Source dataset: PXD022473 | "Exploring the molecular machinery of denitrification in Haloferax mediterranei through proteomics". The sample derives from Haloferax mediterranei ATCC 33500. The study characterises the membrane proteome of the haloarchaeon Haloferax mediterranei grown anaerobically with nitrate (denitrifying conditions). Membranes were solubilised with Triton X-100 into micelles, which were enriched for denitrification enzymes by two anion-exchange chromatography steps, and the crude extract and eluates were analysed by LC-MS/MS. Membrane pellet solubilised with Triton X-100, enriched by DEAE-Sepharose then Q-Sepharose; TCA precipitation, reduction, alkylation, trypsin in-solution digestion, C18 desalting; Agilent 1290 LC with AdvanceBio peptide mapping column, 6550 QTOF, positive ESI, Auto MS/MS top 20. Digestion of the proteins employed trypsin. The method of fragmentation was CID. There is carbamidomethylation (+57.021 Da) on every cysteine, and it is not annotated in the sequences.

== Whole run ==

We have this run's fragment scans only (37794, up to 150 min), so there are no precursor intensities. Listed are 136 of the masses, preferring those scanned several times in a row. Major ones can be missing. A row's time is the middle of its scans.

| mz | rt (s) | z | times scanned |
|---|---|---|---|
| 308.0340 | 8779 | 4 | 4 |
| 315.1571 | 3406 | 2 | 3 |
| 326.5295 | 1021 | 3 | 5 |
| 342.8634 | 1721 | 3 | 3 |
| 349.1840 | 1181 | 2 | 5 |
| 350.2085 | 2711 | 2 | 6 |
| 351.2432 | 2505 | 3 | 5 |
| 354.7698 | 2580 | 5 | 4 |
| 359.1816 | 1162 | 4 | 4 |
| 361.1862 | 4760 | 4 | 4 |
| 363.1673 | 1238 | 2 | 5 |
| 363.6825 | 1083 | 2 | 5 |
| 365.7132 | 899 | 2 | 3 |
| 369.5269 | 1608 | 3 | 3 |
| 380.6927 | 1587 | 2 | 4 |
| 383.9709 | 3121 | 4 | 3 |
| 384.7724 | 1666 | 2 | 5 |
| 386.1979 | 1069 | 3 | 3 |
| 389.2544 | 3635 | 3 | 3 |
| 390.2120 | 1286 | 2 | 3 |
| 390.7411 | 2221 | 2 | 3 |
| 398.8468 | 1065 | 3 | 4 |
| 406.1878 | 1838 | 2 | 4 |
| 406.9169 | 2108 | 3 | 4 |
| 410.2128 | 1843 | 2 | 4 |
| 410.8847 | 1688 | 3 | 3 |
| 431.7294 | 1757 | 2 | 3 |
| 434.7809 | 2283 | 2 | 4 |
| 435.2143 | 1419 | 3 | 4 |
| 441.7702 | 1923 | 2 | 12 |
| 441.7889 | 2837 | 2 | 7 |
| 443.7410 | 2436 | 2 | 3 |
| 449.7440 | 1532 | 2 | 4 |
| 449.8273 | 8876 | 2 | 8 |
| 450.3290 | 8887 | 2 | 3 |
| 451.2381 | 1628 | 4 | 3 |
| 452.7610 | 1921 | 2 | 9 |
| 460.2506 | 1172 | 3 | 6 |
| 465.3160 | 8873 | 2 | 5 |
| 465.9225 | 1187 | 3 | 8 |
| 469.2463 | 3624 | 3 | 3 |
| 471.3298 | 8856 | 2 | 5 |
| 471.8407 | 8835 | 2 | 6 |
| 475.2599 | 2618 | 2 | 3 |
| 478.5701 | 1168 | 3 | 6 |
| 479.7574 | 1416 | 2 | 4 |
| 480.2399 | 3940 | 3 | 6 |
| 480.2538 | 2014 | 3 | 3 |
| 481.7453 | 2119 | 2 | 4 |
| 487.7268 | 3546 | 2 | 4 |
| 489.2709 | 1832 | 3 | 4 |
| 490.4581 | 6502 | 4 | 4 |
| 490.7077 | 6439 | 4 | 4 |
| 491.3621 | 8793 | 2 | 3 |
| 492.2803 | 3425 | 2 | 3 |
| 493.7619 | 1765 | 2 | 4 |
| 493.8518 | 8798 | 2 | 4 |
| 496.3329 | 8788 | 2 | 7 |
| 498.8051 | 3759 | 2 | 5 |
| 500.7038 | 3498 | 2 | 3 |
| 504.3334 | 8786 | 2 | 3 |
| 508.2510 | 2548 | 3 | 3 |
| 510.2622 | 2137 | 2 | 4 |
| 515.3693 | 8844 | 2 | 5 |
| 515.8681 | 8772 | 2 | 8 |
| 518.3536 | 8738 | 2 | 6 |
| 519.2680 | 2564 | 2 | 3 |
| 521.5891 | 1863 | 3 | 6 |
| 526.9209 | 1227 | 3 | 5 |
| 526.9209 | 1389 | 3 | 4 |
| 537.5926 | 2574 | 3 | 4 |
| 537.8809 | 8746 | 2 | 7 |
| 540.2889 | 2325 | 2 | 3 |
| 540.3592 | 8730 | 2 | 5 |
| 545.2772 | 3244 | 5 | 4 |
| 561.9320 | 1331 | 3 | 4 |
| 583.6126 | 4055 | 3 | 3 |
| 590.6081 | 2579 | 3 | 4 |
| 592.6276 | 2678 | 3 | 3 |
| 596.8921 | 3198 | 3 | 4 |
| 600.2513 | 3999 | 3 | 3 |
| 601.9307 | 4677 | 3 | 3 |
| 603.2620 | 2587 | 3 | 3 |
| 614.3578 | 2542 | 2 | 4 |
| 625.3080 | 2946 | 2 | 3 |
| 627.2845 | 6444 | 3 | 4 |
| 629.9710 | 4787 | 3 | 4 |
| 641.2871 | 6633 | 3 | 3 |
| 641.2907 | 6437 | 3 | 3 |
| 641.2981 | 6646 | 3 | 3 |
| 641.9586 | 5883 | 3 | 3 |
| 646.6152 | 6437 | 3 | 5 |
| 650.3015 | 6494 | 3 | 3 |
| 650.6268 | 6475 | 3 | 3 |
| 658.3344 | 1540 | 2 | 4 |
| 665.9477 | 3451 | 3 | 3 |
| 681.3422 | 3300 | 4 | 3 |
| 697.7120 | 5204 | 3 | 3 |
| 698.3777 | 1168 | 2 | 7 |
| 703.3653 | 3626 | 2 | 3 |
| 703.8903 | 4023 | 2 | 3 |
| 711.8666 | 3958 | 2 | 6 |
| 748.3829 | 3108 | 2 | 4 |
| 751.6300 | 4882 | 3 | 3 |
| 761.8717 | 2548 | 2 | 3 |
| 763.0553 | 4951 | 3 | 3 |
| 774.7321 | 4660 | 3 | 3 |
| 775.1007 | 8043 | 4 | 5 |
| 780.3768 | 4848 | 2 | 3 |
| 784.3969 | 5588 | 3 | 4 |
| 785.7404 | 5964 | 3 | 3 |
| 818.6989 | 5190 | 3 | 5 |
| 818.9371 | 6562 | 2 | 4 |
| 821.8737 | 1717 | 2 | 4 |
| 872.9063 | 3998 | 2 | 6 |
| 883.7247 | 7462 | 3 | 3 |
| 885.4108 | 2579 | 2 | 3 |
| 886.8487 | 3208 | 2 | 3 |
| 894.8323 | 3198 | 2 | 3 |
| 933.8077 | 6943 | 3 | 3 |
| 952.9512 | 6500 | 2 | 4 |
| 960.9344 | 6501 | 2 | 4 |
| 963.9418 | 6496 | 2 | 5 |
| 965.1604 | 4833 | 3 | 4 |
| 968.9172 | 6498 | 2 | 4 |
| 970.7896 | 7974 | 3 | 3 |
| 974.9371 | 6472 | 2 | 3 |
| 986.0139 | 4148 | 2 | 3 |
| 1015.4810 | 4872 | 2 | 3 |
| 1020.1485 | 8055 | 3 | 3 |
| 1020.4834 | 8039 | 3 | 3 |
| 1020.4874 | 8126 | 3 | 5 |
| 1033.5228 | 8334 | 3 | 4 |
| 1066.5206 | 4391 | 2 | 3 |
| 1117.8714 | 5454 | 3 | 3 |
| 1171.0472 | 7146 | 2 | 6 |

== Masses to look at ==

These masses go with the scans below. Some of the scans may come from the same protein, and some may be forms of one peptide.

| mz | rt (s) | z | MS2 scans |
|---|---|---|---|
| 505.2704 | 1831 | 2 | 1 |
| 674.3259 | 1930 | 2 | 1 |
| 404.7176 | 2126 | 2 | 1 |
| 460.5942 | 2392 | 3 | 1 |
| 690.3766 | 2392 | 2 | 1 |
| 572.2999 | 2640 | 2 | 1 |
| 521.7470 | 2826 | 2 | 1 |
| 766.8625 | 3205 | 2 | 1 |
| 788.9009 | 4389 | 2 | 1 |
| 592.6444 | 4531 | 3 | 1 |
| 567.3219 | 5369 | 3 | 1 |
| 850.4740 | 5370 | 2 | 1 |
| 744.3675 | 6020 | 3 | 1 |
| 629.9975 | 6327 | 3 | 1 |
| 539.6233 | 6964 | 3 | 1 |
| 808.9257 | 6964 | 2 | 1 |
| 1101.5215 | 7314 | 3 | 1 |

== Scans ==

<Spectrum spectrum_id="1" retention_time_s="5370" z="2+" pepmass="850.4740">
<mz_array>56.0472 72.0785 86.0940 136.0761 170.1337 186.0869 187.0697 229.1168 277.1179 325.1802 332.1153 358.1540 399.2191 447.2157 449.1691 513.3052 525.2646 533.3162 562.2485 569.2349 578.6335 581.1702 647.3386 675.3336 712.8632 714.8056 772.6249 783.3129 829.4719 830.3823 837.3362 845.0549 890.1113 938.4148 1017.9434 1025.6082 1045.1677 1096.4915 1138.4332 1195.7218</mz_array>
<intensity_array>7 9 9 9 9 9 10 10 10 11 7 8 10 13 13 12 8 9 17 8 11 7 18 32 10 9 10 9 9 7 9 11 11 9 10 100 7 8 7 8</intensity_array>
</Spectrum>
Suggested sequence: LDEFGIPVQTLVVNR 90%
Source protein: Arsenic ABC transporter ATPase (arsA, I3R2E6)
Marked peaks: y9+ = 1025.6082; b6+ = 675.3336; a6+ = 647.3386; b5+ = 562.2485; y9++ = 513.3052; b2+ = 229.1168; internal-EF = 277.1179; immonium L/I = 86.0940; immonium V = 72.0785; b3+ = 358.1540; y11+ = 1195.7218

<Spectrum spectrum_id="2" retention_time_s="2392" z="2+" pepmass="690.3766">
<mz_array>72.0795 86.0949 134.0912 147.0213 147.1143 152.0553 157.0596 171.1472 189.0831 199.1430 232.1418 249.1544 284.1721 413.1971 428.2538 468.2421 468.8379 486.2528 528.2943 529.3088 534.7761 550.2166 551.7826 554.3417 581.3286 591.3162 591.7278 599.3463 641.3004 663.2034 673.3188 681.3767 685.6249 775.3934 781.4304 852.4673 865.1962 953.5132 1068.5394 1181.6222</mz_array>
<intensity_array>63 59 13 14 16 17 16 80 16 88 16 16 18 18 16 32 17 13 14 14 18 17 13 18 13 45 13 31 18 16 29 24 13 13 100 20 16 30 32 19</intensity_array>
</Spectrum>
Suggested sequence: VVIDTAPTGHTLR 90%
Source protein: Arsenic ABC transporter ATPase (arsA, I3R2E6)
Marked peaks: y7+ = 781.4304; b2+ = 199.1430; a2+ = 171.1472; immonium V = 72.0795; immonium L/I = 86.0949; y11++ = 591.3162; y10+ = 1068.5394; y9+ = 953.5132; prec-H2O++ = 681.3767; y8+ = 852.4673; y11+ = 1181.6222; y10++ = 534.7761; b6-H2O+ = 581.3286

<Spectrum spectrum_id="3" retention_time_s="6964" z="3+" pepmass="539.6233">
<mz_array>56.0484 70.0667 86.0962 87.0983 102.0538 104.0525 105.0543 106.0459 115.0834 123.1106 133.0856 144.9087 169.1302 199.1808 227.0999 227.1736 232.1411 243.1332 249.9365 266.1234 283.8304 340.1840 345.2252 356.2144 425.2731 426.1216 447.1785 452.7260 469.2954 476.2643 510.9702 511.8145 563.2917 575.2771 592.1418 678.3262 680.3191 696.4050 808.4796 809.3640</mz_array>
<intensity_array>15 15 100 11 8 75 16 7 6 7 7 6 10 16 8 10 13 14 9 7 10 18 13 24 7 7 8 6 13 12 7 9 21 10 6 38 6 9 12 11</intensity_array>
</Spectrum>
Suggested sequence: LLELPELMDSMLGR 99%
Source protein: Arsenic ABC transporter ATPase (arsA, I3R2E6)
Marked peaks: immonium L/I = 86.0962; immonium M = 104.0525; y6+ = 678.3262; b3+ = 356.2144; y5+ = 563.2917; internal-ELP = 340.1840; immonium M M+1 = 105.0543; a2+ = 199.1808; immonium P = 70.0667; internal-LE = 243.1332; y2+ = 232.1411; y3+ = 345.2252; b4+ = 469.2954; y4+ = 476.2643; b7+ = 808.4796; immonium L/I M+1 = 87.0983; y7+ = 809.3640; b2+ = 227.1736; immonium E = 102.0538; internal-PE = 227.0999; y8-H2O++ = 452.7260

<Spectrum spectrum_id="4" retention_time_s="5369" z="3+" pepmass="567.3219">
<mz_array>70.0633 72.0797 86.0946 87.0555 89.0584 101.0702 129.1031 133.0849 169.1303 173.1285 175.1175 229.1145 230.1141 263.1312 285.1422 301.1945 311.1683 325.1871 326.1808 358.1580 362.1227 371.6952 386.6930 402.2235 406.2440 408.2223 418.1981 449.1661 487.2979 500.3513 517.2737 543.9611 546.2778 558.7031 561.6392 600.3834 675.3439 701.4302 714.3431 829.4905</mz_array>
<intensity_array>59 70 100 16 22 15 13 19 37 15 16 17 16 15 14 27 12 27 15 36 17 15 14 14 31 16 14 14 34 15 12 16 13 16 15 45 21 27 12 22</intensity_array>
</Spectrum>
Same neutral mass as scan 1, at another charge and at about the same time. Shared peaks include scan 1's b2+, b3+ and b6+.
Suggested sequence: LDEFGIPVQTLVVNR 99%
Source protein: Arsenic ABC transporter ATPase (arsA, I3R2E6)
Marked peaks: immonium L/I = 86.0946; immonium V = 72.0797; immonium P = 70.0633; y5+ = 600.3834; b3+ = 358.1580; y4+ = 487.2979; y7-H2O++ = 406.2440; y6+ = 701.4302; internal-PVQ = 325.1871; y7+ = 829.4905; b6+ = 675.3439; b2+ = 229.1145; internal-QT = 230.1141; y1+ = 175.1175; immonium N = 87.0555; immonium Q = 101.0702; prec-NH3+++ = 561.6392; internal-DEFG = 449.1661

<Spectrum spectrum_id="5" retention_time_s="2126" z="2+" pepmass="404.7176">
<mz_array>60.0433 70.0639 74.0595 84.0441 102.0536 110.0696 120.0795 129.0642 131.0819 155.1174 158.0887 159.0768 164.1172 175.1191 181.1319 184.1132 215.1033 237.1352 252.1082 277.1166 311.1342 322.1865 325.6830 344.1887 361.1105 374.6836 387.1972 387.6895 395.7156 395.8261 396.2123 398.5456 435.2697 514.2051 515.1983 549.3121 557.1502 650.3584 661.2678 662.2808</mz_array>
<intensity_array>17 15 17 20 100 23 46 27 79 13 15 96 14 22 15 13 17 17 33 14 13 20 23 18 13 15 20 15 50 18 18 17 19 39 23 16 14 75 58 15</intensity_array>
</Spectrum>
Suggested sequence: SATNLFR 99%
Source protein: Arsenic ABC transporter ATPase (arsA, I3R2E6)
Marked peaks: b2+ = 159.0768; a2+ = 131.0819; y5+ = 650.3584; prec-H2O++ = 395.7156; immonium F = 120.0795; y5++ = 325.6830; y1+ = 175.1191; y2+ = 322.1865; y3+ = 435.2697; a1+ = 60.0433; immonium T = 74.0595; y4+ = 549.3121

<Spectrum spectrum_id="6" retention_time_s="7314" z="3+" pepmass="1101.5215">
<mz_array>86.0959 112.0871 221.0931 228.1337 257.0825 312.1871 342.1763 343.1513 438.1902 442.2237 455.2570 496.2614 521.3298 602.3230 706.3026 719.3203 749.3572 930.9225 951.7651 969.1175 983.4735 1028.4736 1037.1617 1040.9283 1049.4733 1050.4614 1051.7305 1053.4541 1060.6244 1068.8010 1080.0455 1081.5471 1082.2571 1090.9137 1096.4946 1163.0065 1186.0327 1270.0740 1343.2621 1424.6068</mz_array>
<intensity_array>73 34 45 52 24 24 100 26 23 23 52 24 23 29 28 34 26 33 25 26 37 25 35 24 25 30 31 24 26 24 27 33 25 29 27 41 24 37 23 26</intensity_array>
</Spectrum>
Suggested sequence: unknown

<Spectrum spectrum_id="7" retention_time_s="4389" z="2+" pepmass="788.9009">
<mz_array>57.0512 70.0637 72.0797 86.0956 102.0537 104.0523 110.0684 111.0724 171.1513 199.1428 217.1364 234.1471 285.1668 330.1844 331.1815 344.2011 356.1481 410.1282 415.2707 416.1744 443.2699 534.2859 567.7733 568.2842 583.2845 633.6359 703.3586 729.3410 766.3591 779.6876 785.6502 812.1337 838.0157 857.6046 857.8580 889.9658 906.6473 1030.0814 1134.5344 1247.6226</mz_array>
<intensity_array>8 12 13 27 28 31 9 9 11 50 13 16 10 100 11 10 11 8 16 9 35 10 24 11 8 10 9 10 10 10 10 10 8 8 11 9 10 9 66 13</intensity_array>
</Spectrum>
Suggested sequence: VVMIPEEMSVVESK 90%
Source protein: Arsenic ABC transporter ATPase (arsA, I3R2E6)
Marked peaks: b3+ = 330.1844; y10+ = 1134.5344; b2+ = 199.1428; b4+ = 443.2699; immonium M = 104.0523; immonium L/I = 86.0956; y10++ = 567.7733; y2+ = 234.1471; y11+ = 1247.6226; immonium V = 72.0797; immonium P = 70.0637; internal-PEE = 356.1481; a2+ = 171.1513; internal-VMI = 344.2011

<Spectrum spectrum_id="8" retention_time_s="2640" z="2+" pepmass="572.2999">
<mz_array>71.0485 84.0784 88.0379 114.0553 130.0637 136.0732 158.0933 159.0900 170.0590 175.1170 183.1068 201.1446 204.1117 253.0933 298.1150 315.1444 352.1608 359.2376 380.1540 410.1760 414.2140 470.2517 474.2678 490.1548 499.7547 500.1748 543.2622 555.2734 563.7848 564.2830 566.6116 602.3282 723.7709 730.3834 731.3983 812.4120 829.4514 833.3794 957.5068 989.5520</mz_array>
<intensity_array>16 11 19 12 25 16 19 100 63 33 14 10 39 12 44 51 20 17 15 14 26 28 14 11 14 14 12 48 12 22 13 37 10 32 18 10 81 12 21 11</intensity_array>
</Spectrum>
Suggested sequence: WQVQQDALR 99%
Source protein: Arsenic ABC transporter ATPase (arsA, I3R2E6)
Marked peaks: immonium W = 159.0900; y7+ = 829.4514; b2+ = 315.1444; b2-NH3+ = 298.1150; y5+ = 602.3282; y1+ = 175.1170; y6+ = 730.3834; y8-H2O++ = 470.2517; b3+ = 414.2140; y8+ = 957.5068; immonium D = 88.0379; y1-NH3+ = 158.0933; y3+ = 359.2376; y4+ = 474.2678; prec-NH3++ = 563.7848; y7-NH3+ = 812.4120

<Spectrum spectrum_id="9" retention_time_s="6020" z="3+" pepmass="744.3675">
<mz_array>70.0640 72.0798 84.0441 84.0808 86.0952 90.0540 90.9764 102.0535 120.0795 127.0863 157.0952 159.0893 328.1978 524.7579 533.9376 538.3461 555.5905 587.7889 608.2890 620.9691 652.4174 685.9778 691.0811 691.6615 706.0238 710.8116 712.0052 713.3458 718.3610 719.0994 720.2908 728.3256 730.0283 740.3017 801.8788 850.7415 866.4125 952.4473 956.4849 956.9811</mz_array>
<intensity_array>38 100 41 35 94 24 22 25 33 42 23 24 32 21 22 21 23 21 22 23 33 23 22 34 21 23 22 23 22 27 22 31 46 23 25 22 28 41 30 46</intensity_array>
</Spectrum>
Suggested sequence: no peptide assigned

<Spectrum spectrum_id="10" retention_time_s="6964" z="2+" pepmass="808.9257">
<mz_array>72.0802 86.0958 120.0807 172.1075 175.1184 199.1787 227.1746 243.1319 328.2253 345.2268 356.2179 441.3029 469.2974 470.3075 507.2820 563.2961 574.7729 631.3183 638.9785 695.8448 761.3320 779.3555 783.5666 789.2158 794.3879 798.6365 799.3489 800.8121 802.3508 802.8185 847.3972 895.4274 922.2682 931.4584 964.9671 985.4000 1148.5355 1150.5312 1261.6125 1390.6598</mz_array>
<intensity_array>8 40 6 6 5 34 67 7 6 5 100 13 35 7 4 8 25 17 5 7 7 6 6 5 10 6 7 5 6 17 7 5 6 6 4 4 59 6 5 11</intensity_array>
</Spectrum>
Same neutral mass as scan 3, at another charge and at about the same time. Recurring here: scan 3's b2+, b3+, b4+, y3+ and y5+.
Suggested sequence: LLELPELMDSMLGR 90%
Source protein: Arsenic ABC transporter ATPase (arsA, I3R2E6)
Marked peaks: b3+ = 356.2179; b2+ = 227.1746; y10+ = 1148.5355; immonium L/I = 86.0958; b4+ = 469.2974; a2+ = 199.1787; y10++ = 574.7729; y11++ = 631.3183; a4+ = 441.3029; y12+ = 1390.6598; y5+ = 563.2961; internal-LE = 243.1319; y12++ = 695.8448; a3+ = 328.2253; y1+ = 175.1184; y11+ = 1261.6125; y3+ = 345.2268

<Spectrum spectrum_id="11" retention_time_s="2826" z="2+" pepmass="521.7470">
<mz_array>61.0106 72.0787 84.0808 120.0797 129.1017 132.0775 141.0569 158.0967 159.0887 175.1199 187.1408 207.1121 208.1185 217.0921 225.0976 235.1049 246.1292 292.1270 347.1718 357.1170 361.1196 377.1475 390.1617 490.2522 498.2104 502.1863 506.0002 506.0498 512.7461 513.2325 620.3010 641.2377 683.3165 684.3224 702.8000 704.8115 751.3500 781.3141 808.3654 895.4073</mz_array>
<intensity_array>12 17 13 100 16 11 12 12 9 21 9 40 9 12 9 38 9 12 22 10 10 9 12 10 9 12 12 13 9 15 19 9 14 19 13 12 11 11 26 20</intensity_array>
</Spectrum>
Suggested sequence: FSGMMDNIK 90%
Source protein: Arsenic ABC transporter ATPase (arsA, I3R2E6)
Marked peaks: immonium F = 120.0797; a2+ = 207.1121; b2+ = 235.1049; y7+ = 808.3654; y8+ = 895.4073; y5+ = 620.3010; y1-H2O+ = 129.1017; prec-NH3++ = 513.2325; immonium K-NH3 = 84.0808; b2-H2O+ = 217.0921; b3+ = 292.1270; y6+ = 751.3500

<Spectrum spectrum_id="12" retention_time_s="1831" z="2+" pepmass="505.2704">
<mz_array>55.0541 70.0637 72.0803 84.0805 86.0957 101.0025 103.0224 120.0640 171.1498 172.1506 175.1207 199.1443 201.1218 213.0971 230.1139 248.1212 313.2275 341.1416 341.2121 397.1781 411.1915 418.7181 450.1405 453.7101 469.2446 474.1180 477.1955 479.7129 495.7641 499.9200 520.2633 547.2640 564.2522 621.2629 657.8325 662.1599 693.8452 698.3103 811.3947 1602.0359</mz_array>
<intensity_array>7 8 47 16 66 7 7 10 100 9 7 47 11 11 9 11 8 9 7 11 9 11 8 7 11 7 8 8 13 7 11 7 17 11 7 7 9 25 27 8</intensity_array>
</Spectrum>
Against scan 2, this peptide measures about 370.21 Da lighter. Shared peaks include scan 2's b2+. Moved by the same mass: scan 2's y10+ to 698.3103 (y7+ here), y11+ to 811.3947 (y8+ here).
Suggested sequence: VVIDTAPTGH 75%
Source protein: Arsenic ABC transporter ATPase (arsA, I3R2E6), if the peptide is right
Marked peaks: a2+ = 171.1498; immonium L/I = 86.0957; b2+ = 199.1443; immonium V = 72.0803; y8+ = 811.3947; y7+ = 698.3103; y2+ = 213.0971; immonium P = 70.0637

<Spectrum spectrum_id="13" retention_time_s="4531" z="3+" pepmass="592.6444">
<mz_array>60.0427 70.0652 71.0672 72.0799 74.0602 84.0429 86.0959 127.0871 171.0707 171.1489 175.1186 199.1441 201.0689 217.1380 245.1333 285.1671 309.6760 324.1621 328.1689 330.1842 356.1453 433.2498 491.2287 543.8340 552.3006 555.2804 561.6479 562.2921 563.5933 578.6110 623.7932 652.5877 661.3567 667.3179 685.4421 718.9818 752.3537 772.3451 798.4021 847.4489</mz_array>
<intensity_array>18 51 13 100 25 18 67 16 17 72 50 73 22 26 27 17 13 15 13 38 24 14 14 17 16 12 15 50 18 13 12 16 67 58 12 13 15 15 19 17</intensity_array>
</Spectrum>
Suggested sequence: VVMIPEEMSVVESK[Carbamyl]R 90%
Source protein: Arsenic ABC transporter ATPase (arsA, I3R2E6)
Marked peaks: immonium V = 72.0799; b2+ = 199.1441; a2+ = 171.1489; immonium L/I = 86.0959; y5+ = 661.3567; y11++ = 667.3179; immonium P = 70.0652; y1+ = 175.1186; y4+ = 562.2921; b3+ = 330.1842; internal-PEE = 356.1453; b7+ = 798.4021; immonium E-H2O = 84.0429; y7+ = 847.4489; y3+ = 433.2498

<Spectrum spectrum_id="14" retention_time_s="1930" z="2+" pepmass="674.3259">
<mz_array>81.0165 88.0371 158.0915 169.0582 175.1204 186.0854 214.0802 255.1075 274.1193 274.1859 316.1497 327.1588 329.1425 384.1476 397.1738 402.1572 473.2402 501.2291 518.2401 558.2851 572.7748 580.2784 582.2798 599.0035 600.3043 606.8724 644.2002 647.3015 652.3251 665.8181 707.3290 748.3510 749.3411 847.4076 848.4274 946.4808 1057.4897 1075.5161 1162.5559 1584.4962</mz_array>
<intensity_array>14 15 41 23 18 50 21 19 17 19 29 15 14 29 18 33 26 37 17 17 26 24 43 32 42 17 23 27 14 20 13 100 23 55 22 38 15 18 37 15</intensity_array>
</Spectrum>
Suggested sequence: NASEVVTEDEVR 99%
Source protein: Tyrosine--tRNA ligase (tyrS, I3R0X8)
Marked peaks: y6+ = 748.3510; y7+ = 847.4076; b2+ = 186.0854; b6-H2O+ = 582.2798; b6+ = 600.3043; a2+ = 158.0915; y8+ = 946.4808; y10+ = 1162.5559; b5+ = 501.2291; b4+ = 402.1572; b4-H2O+ = 384.1476; internal-SEV = 316.1497; y5+ = 647.3015; y10-H2O++ = 572.7748; b2-NH3+ = 169.0582; prec-NH3++ = 665.8181; b3-H2O+ = 255.1075; y2+ = 274.1859; y9+ = 1075.5161; y1+ = 175.1204

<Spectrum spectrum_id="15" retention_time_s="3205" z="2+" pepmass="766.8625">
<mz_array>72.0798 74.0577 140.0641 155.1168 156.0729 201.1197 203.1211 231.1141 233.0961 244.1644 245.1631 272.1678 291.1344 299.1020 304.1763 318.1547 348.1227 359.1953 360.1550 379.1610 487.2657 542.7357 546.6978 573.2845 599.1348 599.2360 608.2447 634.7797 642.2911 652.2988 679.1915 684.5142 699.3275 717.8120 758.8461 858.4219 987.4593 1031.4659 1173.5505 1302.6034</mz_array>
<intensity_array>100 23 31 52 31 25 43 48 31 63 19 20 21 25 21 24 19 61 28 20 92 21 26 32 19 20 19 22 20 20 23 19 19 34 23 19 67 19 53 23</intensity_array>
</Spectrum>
Suggested sequence: VMESVEDVADVDPK 99%
Source protein: Arsenic ABC transporter ATPase (arsA, I3R2E6)
Marked peaks: immonium V = 72.0798; y9+ = 987.4593; y2+ = 244.1644; y3+ = 359.1953; y11+ = 1173.5505; b2+ = 231.1141; a2+ = 203.1211; y5+ = 573.2845; b3+ = 360.1550; y12+ = 1302.6034; internal-MES = 348.1227; y8+ = 858.4219

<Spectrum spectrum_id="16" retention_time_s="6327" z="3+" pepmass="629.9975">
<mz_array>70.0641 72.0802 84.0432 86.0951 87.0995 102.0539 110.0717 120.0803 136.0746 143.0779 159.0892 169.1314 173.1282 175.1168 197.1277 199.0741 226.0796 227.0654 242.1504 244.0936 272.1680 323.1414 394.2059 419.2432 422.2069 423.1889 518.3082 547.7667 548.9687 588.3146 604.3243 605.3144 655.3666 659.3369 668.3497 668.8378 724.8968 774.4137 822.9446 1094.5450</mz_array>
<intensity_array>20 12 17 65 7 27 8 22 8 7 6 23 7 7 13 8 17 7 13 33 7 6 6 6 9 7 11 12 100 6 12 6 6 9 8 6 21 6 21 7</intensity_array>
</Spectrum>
Suggested sequence: ENPVLQIFEYHVFPR 99%
Source protein: Tyrosine--tRNA ligase (tyrS, I3R0X8)
Marked peaks: y13+++ = 548.9687; immonium L/I = 86.0951; b2+ = 244.0936; a1+ = 102.0539; internal-PV-CO = 169.1314; immonium F = 120.0803; y11++ = 724.8968; y13++ = 822.9446; immonium P = 70.0641; b2-H2O+ = 226.0796; immonium E-H2O = 84.0432; internal-LQ = 242.1504; internal-PV = 197.1277; y8++ = 547.7667; y9++ = 604.3243; immonium V = 72.0802; y4+ = 518.3082; b4-H2O+ = 422.2069; y10-H2O++ = 659.3369; immonium Y = 136.0746; y10++ = 668.3497; immonium H = 110.0717; y8+ = 1094.5450; y1+ = 175.1168; b4-NH3+ = 423.1889; immonium L/I M+1 = 87.0995; b2-NH3+ = 227.0654; y2+ = 272.1680; y5+ = 655.3666; y12++ = 774.4137; y3+ = 419.2432; b3-H2O+ = 323.1414

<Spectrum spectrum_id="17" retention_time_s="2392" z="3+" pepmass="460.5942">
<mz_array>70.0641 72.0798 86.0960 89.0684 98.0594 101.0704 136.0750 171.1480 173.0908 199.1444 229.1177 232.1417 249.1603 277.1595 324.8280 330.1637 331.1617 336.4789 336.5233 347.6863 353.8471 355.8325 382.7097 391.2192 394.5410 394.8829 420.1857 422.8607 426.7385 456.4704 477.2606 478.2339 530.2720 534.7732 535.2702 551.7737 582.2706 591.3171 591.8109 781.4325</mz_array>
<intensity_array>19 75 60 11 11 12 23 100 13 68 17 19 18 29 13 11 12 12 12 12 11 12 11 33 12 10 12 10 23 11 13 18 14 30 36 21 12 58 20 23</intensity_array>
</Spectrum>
Same neutral mass as scan 2, at another charge and at about the same time. Recurring here: scan 2's b2+, y7+, y10++ and y11++.
Suggested sequence: VVIDTAPTGHTLR 90%
Source protein: Arsenic ABC transporter ATPase (arsA, I3R2E6)
Marked peaks: a2+ = 171.1480; immonium V = 72.0798; b2+ = 199.1444; immonium L/I = 86.0960; y11++ = 591.3171; y10++ M+1 = 535.2702; y7++ = 391.2192; y10++ = 534.7732; y7+ = 781.4325; y8++ = 426.7385; immonium P = 70.0641; internal-ID = 229.1177; y9++ = 477.2606; internal-TA = 173.0908; y7-NH3++ = 382.7097; internal-IDT = 330.1637

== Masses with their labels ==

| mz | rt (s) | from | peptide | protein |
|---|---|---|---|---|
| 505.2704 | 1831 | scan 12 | VVIDTAPTGH (uncertain) | arsA, if the peptide is right |
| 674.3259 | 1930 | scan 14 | NASEVVTEDEVR | tyrS |
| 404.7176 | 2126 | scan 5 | SATNLFR | arsA |
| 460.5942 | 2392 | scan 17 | VVIDTAPTGHTLR | arsA |
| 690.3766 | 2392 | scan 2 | VVIDTAPTGHTLR | arsA |
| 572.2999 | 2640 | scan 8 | WQVQQDALR | arsA |
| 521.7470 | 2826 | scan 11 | FSGMMDNIK | arsA |
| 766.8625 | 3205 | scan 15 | VMESVEDVADVDPK | arsA |
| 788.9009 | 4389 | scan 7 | VVMIPEEMSVVESK | arsA |
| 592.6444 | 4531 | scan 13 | VVMIPEEMSVVESK[Carbamyl]R | arsA |
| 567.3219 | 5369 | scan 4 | LDEFGIPVQTLVVNR | arsA |
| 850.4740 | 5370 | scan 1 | LDEFGIPVQTLVVNR | arsA |
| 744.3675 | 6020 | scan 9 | unassigned | - |
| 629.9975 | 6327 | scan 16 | ENPVLQIFEYHVFPR | tyrS |
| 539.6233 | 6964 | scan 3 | LLELPELMDSMLGR | arsA |
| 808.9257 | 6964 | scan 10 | LLELPELMDSMLGR | arsA |
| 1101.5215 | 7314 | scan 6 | unassigned | - |

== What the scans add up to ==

- Scans 1, 2, 3, 4, 5, 7, 8, 10, 11, 13, 15 and 17: 9 peptides of Arsenic ABC transporter ATPase (arsA, I3R2E6). These scans cover residues 214-240, 248-256, 297-311, 316-344 and 361-376 of its 404 residues. Scan 12 may belong here too.
- Scans 14 and 16: 2 peptides of Tyrosine--tRNA ligase (tyrS, I3R0X8). These scans cover residues 10-21 and 255-269 of its 328 residues.